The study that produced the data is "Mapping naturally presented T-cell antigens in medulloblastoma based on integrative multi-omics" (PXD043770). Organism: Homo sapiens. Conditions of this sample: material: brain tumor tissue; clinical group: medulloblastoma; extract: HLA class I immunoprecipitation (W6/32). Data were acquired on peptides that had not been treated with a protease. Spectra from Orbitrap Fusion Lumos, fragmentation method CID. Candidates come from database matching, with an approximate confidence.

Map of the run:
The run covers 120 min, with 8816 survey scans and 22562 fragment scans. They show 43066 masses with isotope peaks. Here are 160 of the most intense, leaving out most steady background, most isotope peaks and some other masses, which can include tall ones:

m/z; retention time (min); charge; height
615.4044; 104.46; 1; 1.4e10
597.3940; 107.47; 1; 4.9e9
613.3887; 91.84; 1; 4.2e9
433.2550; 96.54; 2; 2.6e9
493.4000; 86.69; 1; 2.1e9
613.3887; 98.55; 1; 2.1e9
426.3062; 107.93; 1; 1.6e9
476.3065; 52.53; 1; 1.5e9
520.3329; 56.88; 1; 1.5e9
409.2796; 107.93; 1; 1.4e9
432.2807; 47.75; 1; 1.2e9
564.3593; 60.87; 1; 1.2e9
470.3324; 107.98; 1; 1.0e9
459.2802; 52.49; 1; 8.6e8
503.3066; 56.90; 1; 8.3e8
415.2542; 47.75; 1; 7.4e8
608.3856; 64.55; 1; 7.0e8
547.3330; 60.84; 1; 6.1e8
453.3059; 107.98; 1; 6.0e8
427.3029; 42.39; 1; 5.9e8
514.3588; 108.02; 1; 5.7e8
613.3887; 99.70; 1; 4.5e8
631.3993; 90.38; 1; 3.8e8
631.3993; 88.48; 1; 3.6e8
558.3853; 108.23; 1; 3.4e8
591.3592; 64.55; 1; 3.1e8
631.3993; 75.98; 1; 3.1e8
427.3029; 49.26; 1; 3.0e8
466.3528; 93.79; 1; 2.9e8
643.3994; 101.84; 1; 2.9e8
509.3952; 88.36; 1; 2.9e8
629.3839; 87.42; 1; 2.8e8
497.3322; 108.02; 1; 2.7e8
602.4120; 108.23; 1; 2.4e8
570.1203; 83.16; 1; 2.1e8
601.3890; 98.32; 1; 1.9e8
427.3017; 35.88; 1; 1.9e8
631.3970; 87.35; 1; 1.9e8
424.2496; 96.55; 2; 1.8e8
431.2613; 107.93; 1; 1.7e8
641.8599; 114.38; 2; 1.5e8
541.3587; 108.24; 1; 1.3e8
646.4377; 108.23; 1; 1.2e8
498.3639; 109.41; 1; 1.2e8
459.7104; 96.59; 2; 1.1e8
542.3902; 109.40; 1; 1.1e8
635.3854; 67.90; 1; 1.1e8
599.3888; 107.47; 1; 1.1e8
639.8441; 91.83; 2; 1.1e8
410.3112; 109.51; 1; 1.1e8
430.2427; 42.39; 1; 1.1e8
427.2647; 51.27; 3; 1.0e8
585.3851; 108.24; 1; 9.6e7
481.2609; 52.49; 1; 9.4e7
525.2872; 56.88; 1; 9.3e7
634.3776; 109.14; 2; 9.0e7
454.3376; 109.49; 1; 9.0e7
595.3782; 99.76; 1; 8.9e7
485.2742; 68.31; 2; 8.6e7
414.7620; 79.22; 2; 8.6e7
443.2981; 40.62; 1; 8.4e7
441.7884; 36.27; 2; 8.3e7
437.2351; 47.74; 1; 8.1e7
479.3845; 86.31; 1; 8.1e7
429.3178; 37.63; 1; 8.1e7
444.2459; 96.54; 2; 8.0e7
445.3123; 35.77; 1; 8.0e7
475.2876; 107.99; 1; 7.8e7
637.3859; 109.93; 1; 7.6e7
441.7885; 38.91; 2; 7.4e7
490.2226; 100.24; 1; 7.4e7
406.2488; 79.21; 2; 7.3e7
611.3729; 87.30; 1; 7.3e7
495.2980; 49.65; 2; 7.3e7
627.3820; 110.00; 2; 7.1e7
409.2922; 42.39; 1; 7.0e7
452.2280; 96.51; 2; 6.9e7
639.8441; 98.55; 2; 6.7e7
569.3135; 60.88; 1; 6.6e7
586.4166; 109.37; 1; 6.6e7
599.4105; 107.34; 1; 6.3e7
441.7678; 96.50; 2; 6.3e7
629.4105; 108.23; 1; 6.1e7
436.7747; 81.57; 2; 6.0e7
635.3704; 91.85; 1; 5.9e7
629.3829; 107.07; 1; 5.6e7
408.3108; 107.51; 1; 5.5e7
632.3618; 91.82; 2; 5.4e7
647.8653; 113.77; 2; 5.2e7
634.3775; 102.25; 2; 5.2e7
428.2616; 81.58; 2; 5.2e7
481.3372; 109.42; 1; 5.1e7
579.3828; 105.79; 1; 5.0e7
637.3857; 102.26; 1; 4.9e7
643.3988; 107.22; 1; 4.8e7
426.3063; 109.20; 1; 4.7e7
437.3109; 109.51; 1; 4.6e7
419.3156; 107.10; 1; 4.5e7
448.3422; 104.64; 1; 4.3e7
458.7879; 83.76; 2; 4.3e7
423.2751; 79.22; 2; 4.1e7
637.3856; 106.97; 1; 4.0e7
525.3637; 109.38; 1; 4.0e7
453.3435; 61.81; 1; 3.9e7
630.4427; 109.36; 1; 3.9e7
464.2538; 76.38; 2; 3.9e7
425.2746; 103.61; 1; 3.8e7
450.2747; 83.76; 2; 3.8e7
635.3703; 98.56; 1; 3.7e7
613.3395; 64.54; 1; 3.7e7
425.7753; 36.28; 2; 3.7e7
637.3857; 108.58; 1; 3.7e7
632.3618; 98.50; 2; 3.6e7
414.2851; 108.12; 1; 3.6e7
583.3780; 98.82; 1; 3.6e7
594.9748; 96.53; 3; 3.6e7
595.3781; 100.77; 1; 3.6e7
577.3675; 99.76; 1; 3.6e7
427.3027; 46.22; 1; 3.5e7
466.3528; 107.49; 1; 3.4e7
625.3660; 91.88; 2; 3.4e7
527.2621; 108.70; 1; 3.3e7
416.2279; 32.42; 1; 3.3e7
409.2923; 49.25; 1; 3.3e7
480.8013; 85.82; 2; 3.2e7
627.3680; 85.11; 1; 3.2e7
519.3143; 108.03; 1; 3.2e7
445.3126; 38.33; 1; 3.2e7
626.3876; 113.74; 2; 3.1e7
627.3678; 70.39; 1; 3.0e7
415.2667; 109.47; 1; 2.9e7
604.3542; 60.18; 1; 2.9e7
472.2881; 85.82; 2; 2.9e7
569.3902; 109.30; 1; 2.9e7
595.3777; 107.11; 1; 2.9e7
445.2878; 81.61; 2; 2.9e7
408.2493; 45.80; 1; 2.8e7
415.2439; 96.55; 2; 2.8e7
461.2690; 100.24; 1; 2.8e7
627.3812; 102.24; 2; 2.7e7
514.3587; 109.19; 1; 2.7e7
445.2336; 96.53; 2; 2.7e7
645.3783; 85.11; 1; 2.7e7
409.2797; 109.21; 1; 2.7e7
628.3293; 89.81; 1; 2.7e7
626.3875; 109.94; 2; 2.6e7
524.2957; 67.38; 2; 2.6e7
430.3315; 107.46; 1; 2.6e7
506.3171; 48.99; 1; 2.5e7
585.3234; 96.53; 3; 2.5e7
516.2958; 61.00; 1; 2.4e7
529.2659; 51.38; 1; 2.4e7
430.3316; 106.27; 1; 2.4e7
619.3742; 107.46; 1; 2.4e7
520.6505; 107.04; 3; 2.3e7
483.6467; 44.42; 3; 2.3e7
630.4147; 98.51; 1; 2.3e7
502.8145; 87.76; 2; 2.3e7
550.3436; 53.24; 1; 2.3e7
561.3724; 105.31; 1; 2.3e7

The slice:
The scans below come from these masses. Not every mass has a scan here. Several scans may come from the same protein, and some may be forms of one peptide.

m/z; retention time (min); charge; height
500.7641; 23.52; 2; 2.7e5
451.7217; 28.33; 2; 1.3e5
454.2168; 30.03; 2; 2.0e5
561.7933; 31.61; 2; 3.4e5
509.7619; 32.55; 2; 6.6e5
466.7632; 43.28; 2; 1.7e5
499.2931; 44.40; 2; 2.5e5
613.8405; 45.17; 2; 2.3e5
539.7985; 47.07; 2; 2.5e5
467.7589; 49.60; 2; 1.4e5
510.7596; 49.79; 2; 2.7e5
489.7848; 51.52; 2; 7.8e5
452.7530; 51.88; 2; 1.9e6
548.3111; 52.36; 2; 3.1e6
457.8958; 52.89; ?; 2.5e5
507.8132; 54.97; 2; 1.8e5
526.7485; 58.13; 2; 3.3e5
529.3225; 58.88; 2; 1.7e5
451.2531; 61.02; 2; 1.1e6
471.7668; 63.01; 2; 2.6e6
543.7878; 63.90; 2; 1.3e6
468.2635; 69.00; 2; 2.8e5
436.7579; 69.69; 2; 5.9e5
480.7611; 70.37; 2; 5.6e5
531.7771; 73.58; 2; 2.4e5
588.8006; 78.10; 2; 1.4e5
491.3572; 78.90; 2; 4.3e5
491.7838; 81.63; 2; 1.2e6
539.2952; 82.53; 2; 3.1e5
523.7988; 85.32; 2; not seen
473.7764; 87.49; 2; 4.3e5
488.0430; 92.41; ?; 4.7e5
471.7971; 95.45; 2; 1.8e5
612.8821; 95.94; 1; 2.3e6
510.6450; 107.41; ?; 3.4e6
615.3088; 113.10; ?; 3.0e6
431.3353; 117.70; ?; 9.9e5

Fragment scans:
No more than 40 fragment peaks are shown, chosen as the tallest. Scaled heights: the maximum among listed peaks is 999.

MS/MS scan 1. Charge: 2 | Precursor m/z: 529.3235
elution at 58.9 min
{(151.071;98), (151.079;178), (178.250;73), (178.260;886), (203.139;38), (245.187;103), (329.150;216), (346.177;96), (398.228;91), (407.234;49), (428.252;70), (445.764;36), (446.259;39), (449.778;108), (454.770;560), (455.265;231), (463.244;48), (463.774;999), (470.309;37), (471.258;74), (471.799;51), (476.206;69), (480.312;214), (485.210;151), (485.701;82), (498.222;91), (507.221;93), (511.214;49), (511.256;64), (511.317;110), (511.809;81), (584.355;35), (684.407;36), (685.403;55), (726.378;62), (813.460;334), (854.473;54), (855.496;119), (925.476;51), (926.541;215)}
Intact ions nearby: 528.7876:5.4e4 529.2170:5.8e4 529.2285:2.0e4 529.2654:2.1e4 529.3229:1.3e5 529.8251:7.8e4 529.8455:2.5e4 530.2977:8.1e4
What it could be:
1. RLSINTQLL (good)
Protein: Dimethyladenosine transferase (DIMT1, Q9UNQ2)
What each peak is:
  463.774 b8²⁺
  454.770 b8-H2O²⁺
  813.460 b7
  455.265 b8-NH3²⁺
  926.541 b8
  245.187 y2
  398.228 b7-H2O²⁺
  428.252 int LSIN
  685.403 b6
  407.234 b7²⁺
  470.309 b4
  584.355 b5

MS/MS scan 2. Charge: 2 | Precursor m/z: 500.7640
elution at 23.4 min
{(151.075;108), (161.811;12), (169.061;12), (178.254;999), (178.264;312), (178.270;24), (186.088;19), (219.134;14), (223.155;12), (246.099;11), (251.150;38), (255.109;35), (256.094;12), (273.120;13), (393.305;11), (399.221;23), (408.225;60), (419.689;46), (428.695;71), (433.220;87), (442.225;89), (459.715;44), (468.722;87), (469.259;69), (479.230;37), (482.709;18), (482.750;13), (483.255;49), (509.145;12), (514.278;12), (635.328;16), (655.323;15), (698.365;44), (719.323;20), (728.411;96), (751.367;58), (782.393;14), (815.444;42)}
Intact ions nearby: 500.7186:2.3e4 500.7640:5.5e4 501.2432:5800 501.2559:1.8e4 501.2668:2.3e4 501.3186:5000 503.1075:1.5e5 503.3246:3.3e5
What it could be:
1. GQSPHKFTV (firm)
Protein: N-acylethanolamine-hydrolyzing acid amidase (NAAA, Q02083)
What each peak is:
  728.411 y6
  442.225 b8²⁺
  433.220 b8-H2O²⁺
  408.225 y7²⁺
  815.444 y7
  255.109 b3-H2O
  399.221 y7-H2O²⁺
  186.088 b2
  635.328 b6
  782.393 b7
  219.134 y2
  273.120 b3
  169.061 b2-NH3
  256.094 b3-NH3
  514.278 int HKFT

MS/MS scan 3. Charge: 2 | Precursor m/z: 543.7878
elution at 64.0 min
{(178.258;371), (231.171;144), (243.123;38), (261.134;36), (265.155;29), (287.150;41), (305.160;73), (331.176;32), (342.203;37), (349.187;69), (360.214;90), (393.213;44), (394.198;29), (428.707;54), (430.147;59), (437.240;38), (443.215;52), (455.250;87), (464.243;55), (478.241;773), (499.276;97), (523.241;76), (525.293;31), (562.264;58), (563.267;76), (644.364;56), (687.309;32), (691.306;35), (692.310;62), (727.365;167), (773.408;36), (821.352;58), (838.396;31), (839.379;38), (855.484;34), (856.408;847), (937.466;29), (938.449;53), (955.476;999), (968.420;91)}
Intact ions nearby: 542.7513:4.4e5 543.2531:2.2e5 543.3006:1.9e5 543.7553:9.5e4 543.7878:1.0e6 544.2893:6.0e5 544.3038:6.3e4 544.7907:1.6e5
What it could be:
1. IAEENGLEVL (firm)
Protein: Charged multivesicular body protein 1a (CHMP1A, Q9HD42)
What each peak is:
  955.476 b9
  856.408 b8
  727.365 b7
  231.171 y2
  360.214 y3
  644.364 y6
  938.449 b9-NH3
  443.215 b4
  839.379 b8-NH3
  342.203 y3-H2O
  773.408 y7
  838.396 b8-H2O
  937.466 b9-H2O
Probably mixed in: GQVNYEEFV/2 at m/z 542.75, with y2 265.155, y3 394.198, y4 523.241, b5 562.264, b6 691.306

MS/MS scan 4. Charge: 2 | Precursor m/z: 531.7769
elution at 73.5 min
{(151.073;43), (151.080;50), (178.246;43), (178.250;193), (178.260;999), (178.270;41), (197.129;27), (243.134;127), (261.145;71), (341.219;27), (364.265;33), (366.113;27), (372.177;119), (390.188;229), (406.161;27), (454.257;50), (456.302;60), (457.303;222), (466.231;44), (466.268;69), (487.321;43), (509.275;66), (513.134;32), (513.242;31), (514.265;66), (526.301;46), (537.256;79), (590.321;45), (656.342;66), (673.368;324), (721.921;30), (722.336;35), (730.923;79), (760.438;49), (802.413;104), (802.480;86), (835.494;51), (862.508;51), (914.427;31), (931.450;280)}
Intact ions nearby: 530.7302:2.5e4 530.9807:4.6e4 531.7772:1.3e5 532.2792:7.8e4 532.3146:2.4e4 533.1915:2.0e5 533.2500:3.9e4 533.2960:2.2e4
What it could be:
1. LLNNAFEEL (firm)
Protein: DNA replication licensing factor MCM3 (MCM3, P25205)
What each peak is:
  673.368 b6
  931.450 b8
  390.188 y3
  243.134 y2-H2O
  372.177 y3-H2O
  802.413 b7
  537.256 y4
  261.145 y2
  656.342 b6-NH3
  509.275 b5-NH3
  526.301 b5
  722.336 y6
  914.427 b8-NH3
  341.219 b3
  406.161 int FEE

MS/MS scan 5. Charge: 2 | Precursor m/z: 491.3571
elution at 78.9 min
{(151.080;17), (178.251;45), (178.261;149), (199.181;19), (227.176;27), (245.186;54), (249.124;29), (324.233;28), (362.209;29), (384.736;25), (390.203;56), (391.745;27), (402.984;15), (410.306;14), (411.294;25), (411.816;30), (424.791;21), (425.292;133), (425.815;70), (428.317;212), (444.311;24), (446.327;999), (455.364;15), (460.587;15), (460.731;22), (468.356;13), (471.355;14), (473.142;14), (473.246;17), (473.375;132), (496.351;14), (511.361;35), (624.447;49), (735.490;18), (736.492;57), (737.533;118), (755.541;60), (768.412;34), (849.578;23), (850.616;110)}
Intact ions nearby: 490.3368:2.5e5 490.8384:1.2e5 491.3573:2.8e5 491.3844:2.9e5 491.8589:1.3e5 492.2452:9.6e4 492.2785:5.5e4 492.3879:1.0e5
What it could be:
1. ILKGVILLI (fair)
2. LILKGVILL (speculative)
Protein: Eukaryotic translation initiation factor 4 gamma 2 (EIF4G2, P78344), if the peptide is right
What each peak is, taking the likeliest candidate:
  737.533 b7
  850.616 b8
  425.815 b8²⁺
  755.541 y7
  245.186 y2
  624.447 b6
  511.361 b5
  227.176 b2
  199.181 a2
  471.355 y4

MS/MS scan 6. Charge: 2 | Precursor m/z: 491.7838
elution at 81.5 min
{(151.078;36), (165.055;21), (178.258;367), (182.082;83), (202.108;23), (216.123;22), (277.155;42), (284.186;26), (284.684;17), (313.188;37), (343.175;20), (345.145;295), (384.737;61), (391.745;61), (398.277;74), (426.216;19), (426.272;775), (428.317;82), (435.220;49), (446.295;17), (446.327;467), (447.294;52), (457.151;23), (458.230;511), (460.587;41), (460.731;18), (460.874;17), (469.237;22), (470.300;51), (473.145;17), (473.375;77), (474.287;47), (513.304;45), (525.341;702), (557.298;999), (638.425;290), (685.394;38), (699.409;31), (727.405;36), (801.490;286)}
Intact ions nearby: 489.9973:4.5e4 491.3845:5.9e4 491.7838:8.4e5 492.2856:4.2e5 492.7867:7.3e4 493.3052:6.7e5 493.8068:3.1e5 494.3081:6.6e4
What it could be:
1. AAIGLVIYY (firm)
Protein: Translocon-associated protein subunit delta (SSR4, P51571)
What each peak is:
  557.298 y4
  426.272 b5
  525.341 b6
  458.230 y3
  345.145 y2
  638.425 b7
  801.490 b8
  182.082 y1
  398.277 a5
  277.155 int IY
  313.188 b4
  727.405 y6

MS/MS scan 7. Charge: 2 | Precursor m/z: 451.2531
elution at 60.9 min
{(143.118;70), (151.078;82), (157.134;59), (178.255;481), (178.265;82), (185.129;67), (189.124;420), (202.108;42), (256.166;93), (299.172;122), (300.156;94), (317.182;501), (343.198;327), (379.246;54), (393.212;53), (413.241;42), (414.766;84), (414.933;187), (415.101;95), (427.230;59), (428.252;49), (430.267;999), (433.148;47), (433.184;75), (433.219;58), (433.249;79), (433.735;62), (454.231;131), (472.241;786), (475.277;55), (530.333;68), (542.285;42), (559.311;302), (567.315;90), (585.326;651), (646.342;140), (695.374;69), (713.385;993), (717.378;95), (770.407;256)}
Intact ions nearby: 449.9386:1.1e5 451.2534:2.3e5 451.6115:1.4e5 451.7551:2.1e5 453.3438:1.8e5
What it could be:
1. ALASEIQGL (firm)
Protein: Multiple PDZ domain protein (MPDZ, O75970)
What each peak is:
  430.267 y4
  713.385 b7
  472.241 b5
  585.326 b6
  317.182 y3
  189.124 y2
  343.198 b4
  559.311 y5
  770.407 b8
  646.342 y6
  454.231 b5-H2O
  299.172 y3-H2O
  717.378 y7
  300.156 y3-NH3
  256.166 b3
  567.315 b6-H2O
  695.374 b7-H2O
  185.129 b2
  157.134 a2
  542.285 y5-NH3
  413.241 y4-NH3

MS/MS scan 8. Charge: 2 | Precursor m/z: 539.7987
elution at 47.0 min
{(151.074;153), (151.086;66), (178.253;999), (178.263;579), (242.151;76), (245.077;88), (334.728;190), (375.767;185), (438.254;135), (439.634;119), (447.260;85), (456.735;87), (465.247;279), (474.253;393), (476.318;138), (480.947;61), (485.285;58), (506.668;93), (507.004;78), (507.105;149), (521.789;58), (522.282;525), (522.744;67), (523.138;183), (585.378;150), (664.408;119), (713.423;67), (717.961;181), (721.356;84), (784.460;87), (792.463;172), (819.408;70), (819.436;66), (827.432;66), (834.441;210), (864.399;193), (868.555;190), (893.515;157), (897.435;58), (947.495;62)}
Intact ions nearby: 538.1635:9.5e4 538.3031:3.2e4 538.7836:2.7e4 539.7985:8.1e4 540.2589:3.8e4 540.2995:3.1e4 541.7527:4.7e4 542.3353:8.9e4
What it could be:
1. GQTQYKLQL (firm)
Protein: Trafficking protein particle complex subunit 8 (TRAPPC8, Q9Y2L5)
What each peak is:
  474.253 b8²⁺
  465.247 b8-H2O²⁺
  792.463 y6
  893.515 y7
  438.254 y7-H2O²⁺
  664.408 y5
  447.260 y7²⁺
  242.151 y2-H2O
  819.436 b7
  947.495 b8

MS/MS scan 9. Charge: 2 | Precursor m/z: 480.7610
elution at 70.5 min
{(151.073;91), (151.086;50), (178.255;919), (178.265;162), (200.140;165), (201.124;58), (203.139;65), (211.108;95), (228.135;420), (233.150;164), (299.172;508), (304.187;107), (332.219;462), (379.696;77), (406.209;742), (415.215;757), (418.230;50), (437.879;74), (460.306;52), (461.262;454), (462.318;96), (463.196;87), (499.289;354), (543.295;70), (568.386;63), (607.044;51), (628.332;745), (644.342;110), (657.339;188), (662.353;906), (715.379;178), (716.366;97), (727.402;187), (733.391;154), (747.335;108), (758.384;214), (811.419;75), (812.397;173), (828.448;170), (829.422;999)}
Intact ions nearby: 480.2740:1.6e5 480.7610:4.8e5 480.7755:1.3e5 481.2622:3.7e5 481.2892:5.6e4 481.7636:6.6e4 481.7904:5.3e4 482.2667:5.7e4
What it could be:
1. NLAPFNTAL (firm)
Protein: Aminoacyl tRNA synthase complex-interacting multifunctional protein 2 (AIMP2, Q13155)
What each peak is:
  829.422 b8
  662.353 y6
  299.172 b3
  228.135 b2
  758.384 b7
  657.339 b6
  715.379 y7-H2O
  812.397 b8-NH3
  200.140 a2
  733.391 y7
  644.342 y6-H2O
  304.187 y3
  716.366 y7-NH3
  211.108 b2-NH3
  811.419 b8-H2O
  543.295 b5
  203.139 y2
  418.230 y4

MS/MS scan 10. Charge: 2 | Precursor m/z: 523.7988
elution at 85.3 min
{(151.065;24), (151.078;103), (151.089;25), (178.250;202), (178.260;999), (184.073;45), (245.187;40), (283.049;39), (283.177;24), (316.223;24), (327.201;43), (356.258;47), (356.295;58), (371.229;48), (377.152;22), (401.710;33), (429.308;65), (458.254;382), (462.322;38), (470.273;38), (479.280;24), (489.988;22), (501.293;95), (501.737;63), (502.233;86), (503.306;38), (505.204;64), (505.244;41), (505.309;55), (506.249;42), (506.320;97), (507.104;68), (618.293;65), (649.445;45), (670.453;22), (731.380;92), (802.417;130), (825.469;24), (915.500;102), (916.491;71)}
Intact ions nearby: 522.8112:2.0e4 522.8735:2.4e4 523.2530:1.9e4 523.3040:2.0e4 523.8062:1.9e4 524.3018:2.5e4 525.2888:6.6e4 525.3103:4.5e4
What it could be:
1. AM[Oxidation]ASLGALALL (firm)
Protein: Translocon-associated protein subunit delta (SSR4, P51571)
What each peak is:
  802.417 b9
  915.500 b10
  731.380 b8
  429.308 y4
  618.293 b7
  245.187 y2
  316.223 y3
  670.453 y7
  377.152 b4

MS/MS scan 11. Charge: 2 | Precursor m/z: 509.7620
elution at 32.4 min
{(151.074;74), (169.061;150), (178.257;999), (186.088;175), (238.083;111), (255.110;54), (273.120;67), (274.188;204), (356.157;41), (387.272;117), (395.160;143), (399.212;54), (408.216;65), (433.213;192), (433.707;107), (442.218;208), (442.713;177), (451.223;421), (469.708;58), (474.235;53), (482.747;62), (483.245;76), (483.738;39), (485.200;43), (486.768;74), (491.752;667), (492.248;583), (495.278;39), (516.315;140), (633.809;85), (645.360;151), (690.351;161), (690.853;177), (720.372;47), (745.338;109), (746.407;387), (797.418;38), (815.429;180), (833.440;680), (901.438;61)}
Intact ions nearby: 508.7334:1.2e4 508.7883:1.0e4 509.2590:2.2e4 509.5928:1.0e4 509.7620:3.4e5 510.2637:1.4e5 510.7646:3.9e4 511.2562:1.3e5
What it could be:
1. GQSTEELRV (firm)
Protein: Apolipoprotein E (APOE, P02649)
What each peak is:
  833.440 y7
  451.223 b8²⁺
  746.407 y6
  442.218 b8-H2O²⁺
  274.188 y2
  815.429 y7-H2O
  442.713 b8-NH3²⁺
  186.088 b2
  645.360 y5
  169.061 b2-NH3
  516.315 y4
  387.272 y3
  745.338 b7
  273.120 b3
  408.216 y7-H2O²⁺
  901.438 b8
  255.110 b3-H2O
  485.200 b5-H2O
  356.157 b4-H2O

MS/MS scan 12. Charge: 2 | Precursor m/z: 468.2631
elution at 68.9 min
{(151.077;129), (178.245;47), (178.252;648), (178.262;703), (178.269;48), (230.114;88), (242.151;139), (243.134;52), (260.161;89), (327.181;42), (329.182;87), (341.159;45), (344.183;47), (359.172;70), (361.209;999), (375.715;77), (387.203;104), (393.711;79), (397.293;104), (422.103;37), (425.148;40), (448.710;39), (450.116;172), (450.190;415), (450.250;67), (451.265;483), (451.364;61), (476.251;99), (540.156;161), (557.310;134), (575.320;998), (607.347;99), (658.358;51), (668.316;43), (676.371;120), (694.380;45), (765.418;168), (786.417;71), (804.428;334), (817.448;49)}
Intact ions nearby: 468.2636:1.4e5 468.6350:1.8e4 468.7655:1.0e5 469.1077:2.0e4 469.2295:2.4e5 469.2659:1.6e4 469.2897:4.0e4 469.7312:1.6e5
What it could be:
1. AVASFVTQL (firm)
Protein: Nicastrin (NCSTN, Q92542)
What each peak is:
  361.209 y3
  575.320 b6
  804.428 b8
  765.418 y7
  242.151 b3
  557.310 b6-H2O
  676.371 b7
  476.251 b5
  607.347 y5
  260.161 y2
  230.114 int TQ
  329.182 b4
  786.417 b8-H2O
  243.134 y2-NH3
  658.358 b7-H2O
  344.183 y3-NH3
  694.380 y6

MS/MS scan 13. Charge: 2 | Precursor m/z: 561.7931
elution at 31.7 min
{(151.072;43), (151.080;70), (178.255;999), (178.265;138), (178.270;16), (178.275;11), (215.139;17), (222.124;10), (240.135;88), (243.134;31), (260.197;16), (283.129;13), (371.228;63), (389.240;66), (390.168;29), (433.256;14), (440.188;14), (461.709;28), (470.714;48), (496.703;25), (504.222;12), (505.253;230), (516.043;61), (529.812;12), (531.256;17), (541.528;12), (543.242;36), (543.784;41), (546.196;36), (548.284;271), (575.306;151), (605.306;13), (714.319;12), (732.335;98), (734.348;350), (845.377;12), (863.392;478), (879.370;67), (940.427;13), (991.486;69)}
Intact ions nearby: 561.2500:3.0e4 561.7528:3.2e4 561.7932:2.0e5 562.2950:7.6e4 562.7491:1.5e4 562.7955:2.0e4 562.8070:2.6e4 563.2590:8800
What it could be:
1. RIYDGEEKI (firm)
Protein: Vacuolar protein-sorting-associated protein 36 (VPS36, Q86VN1)
What each peak is:
  863.392 b7
  734.348 b6
  548.284 b4
  575.306 y5
  991.486 b8
  389.240 y3
  371.228 y3-H2O
  531.256 b4-NH3
  260.197 y2
  433.256 b3
  605.306 b5
  845.377 b7-H2O

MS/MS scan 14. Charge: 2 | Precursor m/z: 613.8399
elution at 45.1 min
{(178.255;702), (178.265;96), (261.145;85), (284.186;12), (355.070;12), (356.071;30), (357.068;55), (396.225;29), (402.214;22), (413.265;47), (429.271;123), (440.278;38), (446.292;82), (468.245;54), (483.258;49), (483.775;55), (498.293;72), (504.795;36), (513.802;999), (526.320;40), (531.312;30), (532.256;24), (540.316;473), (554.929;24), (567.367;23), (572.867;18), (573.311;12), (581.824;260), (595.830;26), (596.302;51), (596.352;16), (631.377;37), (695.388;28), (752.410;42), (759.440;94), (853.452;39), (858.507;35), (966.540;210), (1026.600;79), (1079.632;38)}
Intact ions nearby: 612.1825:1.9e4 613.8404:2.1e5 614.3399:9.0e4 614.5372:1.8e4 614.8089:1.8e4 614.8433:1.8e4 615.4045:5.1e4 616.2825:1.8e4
What it could be:
1. AEPAVQRTLLE (firm)
Protein: CD99 antigen (CD99, P14209)
What each peak is:
  513.802 y9²⁺
  540.316 b10²⁺
  966.540 b9
  759.440 y6
  261.145 y2
  1026.600 y9
  483.775 b9²⁺
  468.245 b5
  596.302 b6
  752.410 b7
  853.452 b8
  1079.632 b10
  631.377 y5
  504.795 y9-H2O²⁺
  858.507 y7
  531.312 b10-H2O²⁺
  396.225 int PAVQ

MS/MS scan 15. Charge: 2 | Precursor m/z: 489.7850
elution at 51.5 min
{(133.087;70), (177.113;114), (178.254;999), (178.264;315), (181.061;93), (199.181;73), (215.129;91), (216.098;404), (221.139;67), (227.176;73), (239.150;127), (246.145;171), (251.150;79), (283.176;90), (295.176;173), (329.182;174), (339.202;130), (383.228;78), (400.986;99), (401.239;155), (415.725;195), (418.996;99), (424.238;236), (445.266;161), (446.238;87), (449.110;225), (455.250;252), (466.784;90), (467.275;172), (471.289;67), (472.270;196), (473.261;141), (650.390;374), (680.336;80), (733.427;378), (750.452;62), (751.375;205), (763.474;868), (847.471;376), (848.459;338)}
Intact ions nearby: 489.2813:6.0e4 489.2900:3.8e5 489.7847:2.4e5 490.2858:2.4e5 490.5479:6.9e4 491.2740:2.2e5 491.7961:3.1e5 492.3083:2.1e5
What it could be:
1. SQIKLYNI (firm)
Protein: Exportin-6 (XPO6, Q96QU8)
What each peak is:
  763.474 y6
  216.098 b2
  733.427 b6
  847.471 b7
  650.390 y5
  424.238 b7²⁺
  415.725 b7-NH3²⁺
  329.182 b3
  246.145 y2

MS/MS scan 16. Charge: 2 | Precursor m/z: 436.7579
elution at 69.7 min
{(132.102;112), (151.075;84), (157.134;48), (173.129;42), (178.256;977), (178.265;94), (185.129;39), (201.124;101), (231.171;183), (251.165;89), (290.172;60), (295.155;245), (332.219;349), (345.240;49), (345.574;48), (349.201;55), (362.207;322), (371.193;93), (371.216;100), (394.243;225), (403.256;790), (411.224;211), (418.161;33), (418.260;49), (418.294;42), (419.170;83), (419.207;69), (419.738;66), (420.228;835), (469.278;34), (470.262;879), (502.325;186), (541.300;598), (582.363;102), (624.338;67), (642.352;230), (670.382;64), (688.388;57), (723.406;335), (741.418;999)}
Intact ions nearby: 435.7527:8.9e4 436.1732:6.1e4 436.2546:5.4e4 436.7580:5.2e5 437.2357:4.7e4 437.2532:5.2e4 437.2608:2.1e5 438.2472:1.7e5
What it could be:
1. ALADVATVL (firm)
Protein: Nicastrin (NCSTN, Q92542)
What each peak is:
  741.418 b8
  470.262 b5
  403.256 y4
  541.300 b6
  332.219 y3
  723.406 b8-H2O
  642.352 b7
  502.325 y5
  231.171 y2
  132.102 y1
  201.124 int TV
  371.193 b4
  624.338 b7-H2O
  670.382 y7-H2O
  688.388 y7
  157.134 a2
  173.129 int TV-CO
  185.129 b2

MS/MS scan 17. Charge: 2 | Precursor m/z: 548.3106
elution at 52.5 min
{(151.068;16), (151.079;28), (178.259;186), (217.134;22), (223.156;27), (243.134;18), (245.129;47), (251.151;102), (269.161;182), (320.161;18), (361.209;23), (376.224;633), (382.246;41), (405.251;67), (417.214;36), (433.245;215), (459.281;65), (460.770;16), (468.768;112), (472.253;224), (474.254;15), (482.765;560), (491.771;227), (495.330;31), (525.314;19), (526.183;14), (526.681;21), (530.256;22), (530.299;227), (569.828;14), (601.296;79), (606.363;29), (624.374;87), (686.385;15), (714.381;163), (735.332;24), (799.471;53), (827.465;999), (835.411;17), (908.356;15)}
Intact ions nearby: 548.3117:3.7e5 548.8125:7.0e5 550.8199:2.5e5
What it could be:
1. RVTDEILHL (firm)
Protein: Poly(A) polymerase alpha (PAPOLA, P51003) (or a close relative)
What each peak is:
  827.465 b7
  482.765 b8²⁺
  472.253 b4
  269.161 y2
  714.381 b6
  251.151 y2-H2O
  624.374 y5
  601.296 b5
  799.471 a7
  382.246 y3
  495.330 y4
  606.363 y5-H2O
  243.134 int EI
  686.385 a6
  474.254 b8-NH3²⁺

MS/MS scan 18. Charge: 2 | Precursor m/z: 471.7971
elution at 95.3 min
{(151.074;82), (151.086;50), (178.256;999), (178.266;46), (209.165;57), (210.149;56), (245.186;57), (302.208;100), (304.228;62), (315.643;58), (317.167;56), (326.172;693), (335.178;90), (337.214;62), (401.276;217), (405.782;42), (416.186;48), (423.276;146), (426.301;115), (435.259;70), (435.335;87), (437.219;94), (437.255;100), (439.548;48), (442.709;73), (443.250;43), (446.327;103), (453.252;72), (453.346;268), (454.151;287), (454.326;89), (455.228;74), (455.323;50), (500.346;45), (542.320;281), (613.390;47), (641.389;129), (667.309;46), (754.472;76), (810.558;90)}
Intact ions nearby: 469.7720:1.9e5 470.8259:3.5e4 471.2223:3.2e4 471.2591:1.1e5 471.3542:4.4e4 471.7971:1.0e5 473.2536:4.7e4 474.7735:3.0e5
What it could be:
1. SLIEVVIGL (good)
Protein: Solute carrier family 23 member 2 (SLC23A2, Q9UGH3)
What each peak is:
  542.320 b5
  401.276 y4
  641.389 b6
  302.208 y3
  754.472 b7
  613.390 a6
  500.346 y5
  443.250 b4

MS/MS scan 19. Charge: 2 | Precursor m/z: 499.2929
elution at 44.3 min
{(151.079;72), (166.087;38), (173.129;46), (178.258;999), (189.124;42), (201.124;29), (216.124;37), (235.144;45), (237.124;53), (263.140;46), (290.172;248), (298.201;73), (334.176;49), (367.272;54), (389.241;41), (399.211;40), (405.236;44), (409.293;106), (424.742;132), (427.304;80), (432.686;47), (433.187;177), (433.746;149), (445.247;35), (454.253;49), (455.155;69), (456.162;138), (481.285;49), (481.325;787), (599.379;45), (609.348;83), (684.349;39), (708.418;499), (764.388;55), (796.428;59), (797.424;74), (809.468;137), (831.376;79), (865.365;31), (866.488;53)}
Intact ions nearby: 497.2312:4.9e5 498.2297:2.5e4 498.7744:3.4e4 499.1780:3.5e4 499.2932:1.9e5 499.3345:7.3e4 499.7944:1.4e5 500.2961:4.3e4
What it could be:
1. RQNPLVTGI (firm)
Protein: Solute carrier family 23 member 2 (SLC23A2, Q9UGH3)
What each peak is:
  708.418 b6
  290.172 y3
  433.746 b8²⁺
  809.468 b7
  424.742 b8-H2O²⁺
  609.348 b5
  866.488 b8
  599.379 y6
  405.236 b7²⁺
  189.124 y2
  389.241 y4
  399.211 b3

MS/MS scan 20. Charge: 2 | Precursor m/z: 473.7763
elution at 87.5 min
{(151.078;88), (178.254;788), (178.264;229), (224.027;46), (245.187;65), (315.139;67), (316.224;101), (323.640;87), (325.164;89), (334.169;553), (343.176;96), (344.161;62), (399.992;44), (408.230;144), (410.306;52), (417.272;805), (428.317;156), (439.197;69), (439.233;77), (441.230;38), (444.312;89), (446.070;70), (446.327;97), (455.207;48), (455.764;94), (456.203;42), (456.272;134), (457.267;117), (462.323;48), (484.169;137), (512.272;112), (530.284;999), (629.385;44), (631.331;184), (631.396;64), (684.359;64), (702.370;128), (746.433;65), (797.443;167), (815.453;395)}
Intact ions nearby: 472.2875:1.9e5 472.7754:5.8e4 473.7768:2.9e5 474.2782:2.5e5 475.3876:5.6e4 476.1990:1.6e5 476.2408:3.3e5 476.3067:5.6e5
What it could be:
1. SITDITALL (good)
2. SITSLEAII (speculative)
Protein: Protein zyg-11 homolog B (ZYG11B, Q9C0D3)
What each peak is, taking the likeliest candidate:
  530.284 b5
  417.272 y4
  815.453 b8
  631.331 b6
  797.443 b8-H2O
  702.370 b7
  512.272 b5-H2O
  316.224 y3
  746.433 y7
  245.187 y2
  684.359 b7-H2O

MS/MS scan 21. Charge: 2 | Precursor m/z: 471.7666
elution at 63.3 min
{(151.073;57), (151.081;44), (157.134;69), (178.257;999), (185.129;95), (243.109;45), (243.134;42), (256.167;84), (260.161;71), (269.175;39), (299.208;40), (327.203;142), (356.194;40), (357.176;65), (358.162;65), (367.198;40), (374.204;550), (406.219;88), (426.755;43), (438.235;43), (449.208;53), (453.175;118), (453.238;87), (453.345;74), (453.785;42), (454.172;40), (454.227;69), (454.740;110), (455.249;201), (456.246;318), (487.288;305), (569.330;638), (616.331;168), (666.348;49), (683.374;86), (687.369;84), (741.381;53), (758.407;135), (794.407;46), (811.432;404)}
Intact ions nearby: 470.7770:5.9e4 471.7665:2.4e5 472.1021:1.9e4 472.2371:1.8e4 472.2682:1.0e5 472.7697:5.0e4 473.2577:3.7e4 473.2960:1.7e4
What it could be:
1. ALAAELNQL (firm)
Protein: Glial fibrillary acidic protein (GFAP, P14136)
What each peak is:
  569.330 b6
  374.204 y3
  811.432 b8
  456.246 b5
  487.288 y4
  616.331 y5
  327.203 b4
  758.407 y7
  185.129 b2
  683.374 b7
  687.369 y6
  256.167 b3
  260.161 y2
  157.134 a2
  357.176 y3-NH3
  741.381 y7-NH3
  666.348 b7-NH3
  794.407 b8-NH3
  243.109 int NQ
  438.235 b5-H2O
  243.134 y2-NH3
  299.208 a4
  356.194 y3-H2O

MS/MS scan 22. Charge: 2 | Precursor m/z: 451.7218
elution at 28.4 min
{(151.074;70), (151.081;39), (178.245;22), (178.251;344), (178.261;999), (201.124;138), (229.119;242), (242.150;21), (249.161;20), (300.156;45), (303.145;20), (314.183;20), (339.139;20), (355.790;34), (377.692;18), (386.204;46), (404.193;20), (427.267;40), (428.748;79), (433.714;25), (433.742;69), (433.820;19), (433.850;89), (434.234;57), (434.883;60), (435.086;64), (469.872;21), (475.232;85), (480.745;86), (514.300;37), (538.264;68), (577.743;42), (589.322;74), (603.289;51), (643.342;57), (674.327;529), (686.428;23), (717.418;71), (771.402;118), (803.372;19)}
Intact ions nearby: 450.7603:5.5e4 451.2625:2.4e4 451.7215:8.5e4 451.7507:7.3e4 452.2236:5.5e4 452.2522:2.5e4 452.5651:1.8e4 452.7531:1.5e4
What it could be:
1. VEAQATHF (firm)
Protein: Arf-GAP with coiled-coil, ANK repeat and PH domain-containing protein 1 (ACAP1, Q15027)
What each peak is:
  674.327 y6
  229.119 b2
  201.124 a2
  475.232 y4
  603.289 y5
  300.156 b3
  303.145 y2
  404.193 y3
  803.372 y7

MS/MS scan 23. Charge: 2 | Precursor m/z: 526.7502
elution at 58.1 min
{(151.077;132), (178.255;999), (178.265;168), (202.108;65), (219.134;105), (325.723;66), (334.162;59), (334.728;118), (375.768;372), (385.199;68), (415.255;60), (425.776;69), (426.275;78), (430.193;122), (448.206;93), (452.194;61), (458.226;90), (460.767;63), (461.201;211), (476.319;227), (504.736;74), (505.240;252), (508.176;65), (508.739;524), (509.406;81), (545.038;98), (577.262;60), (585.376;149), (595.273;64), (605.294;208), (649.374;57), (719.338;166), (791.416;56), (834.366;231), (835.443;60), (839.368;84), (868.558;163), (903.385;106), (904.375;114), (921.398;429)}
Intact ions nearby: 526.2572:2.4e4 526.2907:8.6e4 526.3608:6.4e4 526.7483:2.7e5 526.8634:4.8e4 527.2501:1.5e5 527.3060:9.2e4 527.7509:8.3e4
What it could be:
1. QLSEFNDSL (firm)
Protein: Protein LZIC (LZIC, Q8WZA0)
What each peak is:
  921.398 b8
  834.366 b7
  605.294 b5
  719.338 b6
  430.193 y4-H2O
  904.375 b8-NH3
  903.385 b8-H2O
  219.134 y2
  448.206 y4
  458.226 b4
  595.273 y5
  577.262 y5-H2O
  334.162 y3

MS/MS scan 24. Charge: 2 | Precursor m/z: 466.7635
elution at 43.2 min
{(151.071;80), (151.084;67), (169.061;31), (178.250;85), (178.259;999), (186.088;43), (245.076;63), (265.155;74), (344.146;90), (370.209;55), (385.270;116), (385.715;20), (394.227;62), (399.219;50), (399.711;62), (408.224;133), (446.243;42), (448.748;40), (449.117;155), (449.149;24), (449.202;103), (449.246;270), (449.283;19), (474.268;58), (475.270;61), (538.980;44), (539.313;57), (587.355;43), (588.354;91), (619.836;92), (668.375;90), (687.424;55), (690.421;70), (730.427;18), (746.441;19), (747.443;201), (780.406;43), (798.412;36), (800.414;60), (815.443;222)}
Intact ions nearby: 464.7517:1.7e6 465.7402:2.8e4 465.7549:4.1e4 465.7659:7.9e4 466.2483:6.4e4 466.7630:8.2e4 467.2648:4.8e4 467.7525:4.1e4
What it could be:
1. GQGPSKLFV (firm)
Protein: Plexin-A3 (PLXNA3, P51805)
What each peak is:
  815.443 b8
  747.443 y7
  408.224 b8²⁺
  668.375 b7
  265.155 y2
  690.421 y6
  399.711 b8-NH3²⁺
  370.209 int GPSK
  399.219 b8-H2O²⁺
  186.088 b2
  798.412 b8-NH3
  169.061 b2-NH3

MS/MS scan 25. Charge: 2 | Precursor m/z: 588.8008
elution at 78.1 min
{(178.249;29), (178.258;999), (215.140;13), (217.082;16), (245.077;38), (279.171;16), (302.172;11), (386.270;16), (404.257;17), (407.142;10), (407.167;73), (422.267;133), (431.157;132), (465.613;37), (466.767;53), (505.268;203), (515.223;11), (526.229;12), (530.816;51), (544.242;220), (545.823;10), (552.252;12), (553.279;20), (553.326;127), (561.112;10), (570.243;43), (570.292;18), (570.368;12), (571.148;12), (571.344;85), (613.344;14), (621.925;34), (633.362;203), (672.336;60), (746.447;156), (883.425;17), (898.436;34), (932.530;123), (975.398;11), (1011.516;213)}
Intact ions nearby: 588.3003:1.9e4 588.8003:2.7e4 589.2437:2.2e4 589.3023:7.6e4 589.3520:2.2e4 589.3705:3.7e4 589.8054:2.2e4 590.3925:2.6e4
What it could be:
1. DEWLKPELF (firm)
Protein: Deoxyribose-phosphate aldolase (DERA, Q9Y315)
What each peak is:
  544.242 b4
  1011.516 b8
  505.268 y4
  633.362 y5
  746.447 y6
  431.157 b3
  932.530 y7
  672.336 b5
  466.767 y7²⁺
  245.077 b2
  898.436 b7
  217.082 a2
  279.171 y2
  526.229 b4-H2O

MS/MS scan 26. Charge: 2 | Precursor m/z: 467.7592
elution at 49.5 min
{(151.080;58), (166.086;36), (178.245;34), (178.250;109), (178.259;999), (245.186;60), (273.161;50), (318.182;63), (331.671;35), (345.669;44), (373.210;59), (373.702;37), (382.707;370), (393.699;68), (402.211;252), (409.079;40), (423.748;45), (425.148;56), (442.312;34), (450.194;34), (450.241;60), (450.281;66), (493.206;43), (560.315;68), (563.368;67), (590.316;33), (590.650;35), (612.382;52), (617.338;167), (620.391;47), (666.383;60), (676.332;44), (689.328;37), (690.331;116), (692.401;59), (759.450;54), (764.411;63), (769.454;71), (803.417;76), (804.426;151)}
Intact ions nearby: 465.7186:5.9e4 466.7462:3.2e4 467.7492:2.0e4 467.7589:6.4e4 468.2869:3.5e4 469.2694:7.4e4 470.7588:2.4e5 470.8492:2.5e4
What it could be:
1. GLFGGNTRI (firm)
Protein: Beta-soluble NSF attachment protein (NAPB, Q9H115)
What each peak is:
  382.707 y7²⁺
  402.211 b8²⁺
  617.338 y6
  803.417 b8
  393.699 b8-NH3²⁺
  560.315 y5
  318.182 b3
  764.411 y7
  373.702 y7-H2O²⁺

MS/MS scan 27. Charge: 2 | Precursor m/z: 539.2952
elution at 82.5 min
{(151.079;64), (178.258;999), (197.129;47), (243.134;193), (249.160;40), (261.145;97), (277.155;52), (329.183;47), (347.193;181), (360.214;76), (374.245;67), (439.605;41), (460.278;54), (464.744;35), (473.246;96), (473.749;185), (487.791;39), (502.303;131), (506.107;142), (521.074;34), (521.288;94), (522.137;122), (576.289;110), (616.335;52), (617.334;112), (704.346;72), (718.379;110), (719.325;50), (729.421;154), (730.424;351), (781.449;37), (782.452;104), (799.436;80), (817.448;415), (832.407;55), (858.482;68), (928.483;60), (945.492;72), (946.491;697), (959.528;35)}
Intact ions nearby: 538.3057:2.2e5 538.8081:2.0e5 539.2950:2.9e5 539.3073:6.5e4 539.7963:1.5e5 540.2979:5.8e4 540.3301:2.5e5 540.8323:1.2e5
What it could be:
1. FLLQDTVEL (firm)
Protein: Eukaryotic translation initiation factor 4 gamma 2 (EIF4G2, P78344)
What each peak is:
  946.491 b8
  817.448 b7
  243.134 y2-H2O
  502.303 b4
  617.334 b5
  576.289 y5
  718.379 b6
  261.145 y2
  799.436 b7-H2O
  360.214 y3
  704.346 y6
  374.245 b3
  928.483 b8-H2O
Probably mixed in: YLPELLQTV/2 at m/z 538.31, with b2 277.155, y3 347.193, y4 460.278, b5 616.335, b6 729.421

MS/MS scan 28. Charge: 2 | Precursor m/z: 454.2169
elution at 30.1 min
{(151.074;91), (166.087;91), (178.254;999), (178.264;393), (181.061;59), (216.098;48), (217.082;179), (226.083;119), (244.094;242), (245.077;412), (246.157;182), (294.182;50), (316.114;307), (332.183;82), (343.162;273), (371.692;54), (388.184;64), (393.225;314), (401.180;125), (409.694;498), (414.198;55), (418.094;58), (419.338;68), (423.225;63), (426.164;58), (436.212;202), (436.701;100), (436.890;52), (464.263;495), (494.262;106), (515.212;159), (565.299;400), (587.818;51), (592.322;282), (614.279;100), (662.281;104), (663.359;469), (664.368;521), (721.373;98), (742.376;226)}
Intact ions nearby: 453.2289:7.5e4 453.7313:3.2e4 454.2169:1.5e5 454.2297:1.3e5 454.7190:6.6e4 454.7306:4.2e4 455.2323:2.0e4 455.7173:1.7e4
What it could be:
1. DEAQAFRA (firm)
Protein: Actin nucleation-promoting factor WAS (WAS, P42768)
What each peak is:
  409.694 b7²⁺
  464.263 y4
  663.359 y6
  245.077 b2
  393.225 y3
  316.114 b3
  592.322 y5
  246.157 y2
  217.082 a2
  515.212 b5
  401.180 b7-NH3²⁺
  662.281 b6
  332.183 y6²⁺
  426.164 b4-H2O
Probably mixed in: NEVAAEKF/2 at m/z 454.23, with y1 166.087, b2 244.094, y2 294.182, b3 343.162, b4 414.198, y3 423.225, y4 494.262, y5 565.299, b6 614.279, y6 664.368, b7 742.376

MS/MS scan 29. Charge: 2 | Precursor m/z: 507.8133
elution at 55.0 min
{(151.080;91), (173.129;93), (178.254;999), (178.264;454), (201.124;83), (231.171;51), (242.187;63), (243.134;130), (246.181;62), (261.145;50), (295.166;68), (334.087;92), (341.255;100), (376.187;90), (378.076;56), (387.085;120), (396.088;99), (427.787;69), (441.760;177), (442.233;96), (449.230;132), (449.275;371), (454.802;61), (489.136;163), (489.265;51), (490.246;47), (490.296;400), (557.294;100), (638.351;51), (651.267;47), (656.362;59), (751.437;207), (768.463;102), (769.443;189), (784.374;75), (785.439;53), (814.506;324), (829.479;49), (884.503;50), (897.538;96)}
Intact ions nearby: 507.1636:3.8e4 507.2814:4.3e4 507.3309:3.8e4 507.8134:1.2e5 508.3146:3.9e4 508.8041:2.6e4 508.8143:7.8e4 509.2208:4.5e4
What it could be:
1. LEKDAVIKV (fair)
2. TVNEIVLKV (speculative)
What each peak is, taking the likeliest candidate:
  449.275 b8²⁺
  751.437 b7-H2O
  769.443 b7
  243.134 b2
  557.294 b5
  341.255 y3-H2O
  897.538 b8
  246.181 y2
  656.362 b6
  638.351 b6-H2O
  884.503 y8-NH3

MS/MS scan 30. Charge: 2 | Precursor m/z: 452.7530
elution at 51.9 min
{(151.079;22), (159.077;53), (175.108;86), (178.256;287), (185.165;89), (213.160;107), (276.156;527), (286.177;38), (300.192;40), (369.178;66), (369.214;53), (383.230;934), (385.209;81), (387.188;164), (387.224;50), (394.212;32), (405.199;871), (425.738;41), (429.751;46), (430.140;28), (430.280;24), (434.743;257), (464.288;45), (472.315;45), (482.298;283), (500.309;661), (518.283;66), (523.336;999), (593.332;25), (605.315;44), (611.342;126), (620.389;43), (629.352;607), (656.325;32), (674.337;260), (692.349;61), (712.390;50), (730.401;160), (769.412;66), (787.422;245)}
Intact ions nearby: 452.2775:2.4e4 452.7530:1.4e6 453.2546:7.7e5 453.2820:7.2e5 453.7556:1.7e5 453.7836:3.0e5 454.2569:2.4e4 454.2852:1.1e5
What it could be:
1. VLSSIETGV (firm)
Protein: Tight junction protein 1 (TJP1, Q07157)
What each peak is:
  405.199 y4
  500.309 b5
  629.352 b6
  276.156 y3
  482.298 b5-H2O
  674.337 y7-H2O
  787.422 b8
  387.188 y4-H2O
  730.401 b7
  611.342 b6-H2O
  213.160 b2
  185.165 a2
  175.108 y2
  518.283 y5
  769.412 b8-H2O
  692.349 y7
  159.077 int TG
  369.214 b4-H2O
  387.224 b4
  712.390 b7-H2O
  472.315 a5
  605.315 y6
  300.192 b3

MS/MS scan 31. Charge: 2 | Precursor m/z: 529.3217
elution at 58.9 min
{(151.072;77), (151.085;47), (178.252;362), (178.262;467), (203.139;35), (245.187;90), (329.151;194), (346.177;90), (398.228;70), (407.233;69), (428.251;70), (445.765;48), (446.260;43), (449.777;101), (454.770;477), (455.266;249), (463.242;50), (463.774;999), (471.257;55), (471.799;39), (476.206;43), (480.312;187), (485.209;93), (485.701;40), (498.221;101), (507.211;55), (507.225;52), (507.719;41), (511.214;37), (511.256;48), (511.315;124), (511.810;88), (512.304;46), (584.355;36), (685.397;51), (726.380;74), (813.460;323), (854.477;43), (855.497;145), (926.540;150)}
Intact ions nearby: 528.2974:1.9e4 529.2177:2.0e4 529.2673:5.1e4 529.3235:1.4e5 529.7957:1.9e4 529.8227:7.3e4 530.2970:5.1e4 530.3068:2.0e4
The same precursor as scan 1 and at about the same time. Shared peaks include scan 1's b5, b6, b7, b7²⁺, b8, b8²⁺ and y2.
What it could be:
1. RLSINTQLL (firm)
Protein: Dimethyladenosine transferase (DIMT1, Q9UNQ2)
What each peak is:
  463.774 b8²⁺
  454.770 b8-H2O²⁺
  813.460 b7
  455.266 b8-NH3²⁺
  926.540 b8
  245.187 y2
  398.228 b7-H2O²⁺
  428.251 int LSIN
  407.233 b7²⁺
  685.397 b6
  584.355 b5

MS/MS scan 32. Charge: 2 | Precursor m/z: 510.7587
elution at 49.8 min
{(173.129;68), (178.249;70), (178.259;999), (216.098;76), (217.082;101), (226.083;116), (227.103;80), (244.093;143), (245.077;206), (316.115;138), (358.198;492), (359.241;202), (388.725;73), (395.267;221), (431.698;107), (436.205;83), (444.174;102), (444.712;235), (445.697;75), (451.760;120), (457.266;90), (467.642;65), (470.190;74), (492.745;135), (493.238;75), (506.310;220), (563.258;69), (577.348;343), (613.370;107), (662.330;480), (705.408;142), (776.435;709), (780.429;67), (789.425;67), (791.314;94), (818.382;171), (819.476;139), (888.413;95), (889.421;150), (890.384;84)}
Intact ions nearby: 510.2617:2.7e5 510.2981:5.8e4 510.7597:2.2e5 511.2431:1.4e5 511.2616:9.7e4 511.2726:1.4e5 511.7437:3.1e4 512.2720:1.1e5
Compared with scan 28, this peptide measures about 113.08 Da heavier. Shared peaks include scan 28's b2 and b3. Shifted by that mass, divided by the ion's charge: that scan's y2 to 359.241 (y3 here), y3 to 506.310 (y4 here), y4 to 577.348 (y5 here), y5 to 705.408 (y6 here), y6²⁺ to 388.725 (y7²⁺ here).
What it could be:
1. DEAQAFRAL (firm)
Protein: Actin nucleation-promoting factor WAS (WAS, P42768)
What each peak is:
  577.348 y5
  506.310 y4
  245.077 b2
  359.241 y3
  818.382 b7
  889.421 b8
  705.408 y6
  316.115 b3
  444.174 b4
  217.082 a2
  436.205 b8-H2O²⁺
  388.725 y7²⁺

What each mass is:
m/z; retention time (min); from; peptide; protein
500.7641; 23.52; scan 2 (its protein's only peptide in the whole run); GQSPHKFTV; NAAA (rests on one peptide)
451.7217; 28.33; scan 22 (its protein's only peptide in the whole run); VEAQATHF; ACAP1 (rests on one peptide)
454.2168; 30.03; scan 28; DEAQAFRA; WAS
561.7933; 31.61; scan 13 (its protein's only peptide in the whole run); RIYDGEEKI; VPS36 (rests on one peptide)
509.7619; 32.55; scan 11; GQSTEELRV; APOE
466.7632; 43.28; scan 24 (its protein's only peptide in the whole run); GQGPSKLFV; PLXNA3 (rests on one peptide)
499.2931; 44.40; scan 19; RQNPLVTGI; SLC23A2
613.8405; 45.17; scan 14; AEPAVQRTLLE; CD99
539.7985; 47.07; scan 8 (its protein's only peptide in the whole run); GQTQYKLQL; TRAPPC8 (rests on one peptide)
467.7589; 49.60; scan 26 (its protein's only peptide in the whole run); GLFGGNTRI; NAPB (rests on one peptide)
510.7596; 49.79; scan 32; DEAQAFRAL; WAS
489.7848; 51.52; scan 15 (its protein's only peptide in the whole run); SQIKLYNI; XPO6 (rests on one peptide)
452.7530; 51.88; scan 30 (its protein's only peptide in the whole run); VLSSIETGV; TJP1 (rests on one peptide)
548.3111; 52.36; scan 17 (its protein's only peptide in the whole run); RVTDEILHL; PAPOLA (or a close relative) (rests on one peptide)
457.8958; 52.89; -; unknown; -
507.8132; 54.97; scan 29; LEKDAVIKV (uncertain); -
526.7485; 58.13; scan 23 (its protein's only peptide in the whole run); QLSEFNDSL; LZIC (rests on one peptide)
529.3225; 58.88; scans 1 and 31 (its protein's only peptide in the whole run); RLSINTQLL; DIMT1 (rests on one peptide)
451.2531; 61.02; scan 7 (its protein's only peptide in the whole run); ALASEIQGL; MPDZ (rests on one peptide)
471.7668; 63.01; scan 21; ALAAELNQL; GFAP
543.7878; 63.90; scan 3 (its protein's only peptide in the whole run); IAEENGLEVL; CHMP1A (rests on one peptide)
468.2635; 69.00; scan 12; AVASFVTQL; NCSTN
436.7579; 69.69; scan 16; ALADVATVL; NCSTN
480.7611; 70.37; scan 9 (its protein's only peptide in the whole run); NLAPFNTAL; AIMP2 (rests on one peptide)
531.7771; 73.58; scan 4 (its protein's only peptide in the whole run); LLNNAFEEL; MCM3 (rests on one peptide)
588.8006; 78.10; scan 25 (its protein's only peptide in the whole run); DEWLKPELF; DERA (rests on one peptide)
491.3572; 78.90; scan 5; ILKGVILLI (uncertain); EIF4G2, if the peptide is right
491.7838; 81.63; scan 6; AAIGLVIYY; SSR4
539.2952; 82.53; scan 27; FLLQDTVEL; EIF4G2
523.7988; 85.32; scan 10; AM[Oxidation]ASLGALALL; SSR4
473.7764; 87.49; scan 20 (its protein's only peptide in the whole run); SITDITALL; ZYG11B (rests on one peptide)
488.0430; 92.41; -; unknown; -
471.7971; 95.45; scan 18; SLIEVVIGL; SLC23A2
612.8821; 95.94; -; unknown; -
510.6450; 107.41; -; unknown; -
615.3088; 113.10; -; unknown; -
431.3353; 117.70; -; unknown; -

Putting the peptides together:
- Scans 6 and 10: 2 peptides of Translocon-associated protein subunit delta (SSR4, P51571). These scans cover residues 3-13 and 154-162 of its 173 residues.
- Scans 12 and 16: 2 peptides of Nicastrin (NCSTN, Q92542). These scans cover residues 298-306 and 486-494 of its 709 residues.
- Scans 18 and 19: 2 peptides of Solute carrier family 23 member 2 (SLC23A2, Q9UGH3). These scans cover residues 223-231 and 535-543 of its 650 residues.
- Scans 28 and 32: 2 peptides of Actin nucleation-promoting factor WAS (WAS, P42768). These scans cover residues 132-140 of its 502 residues.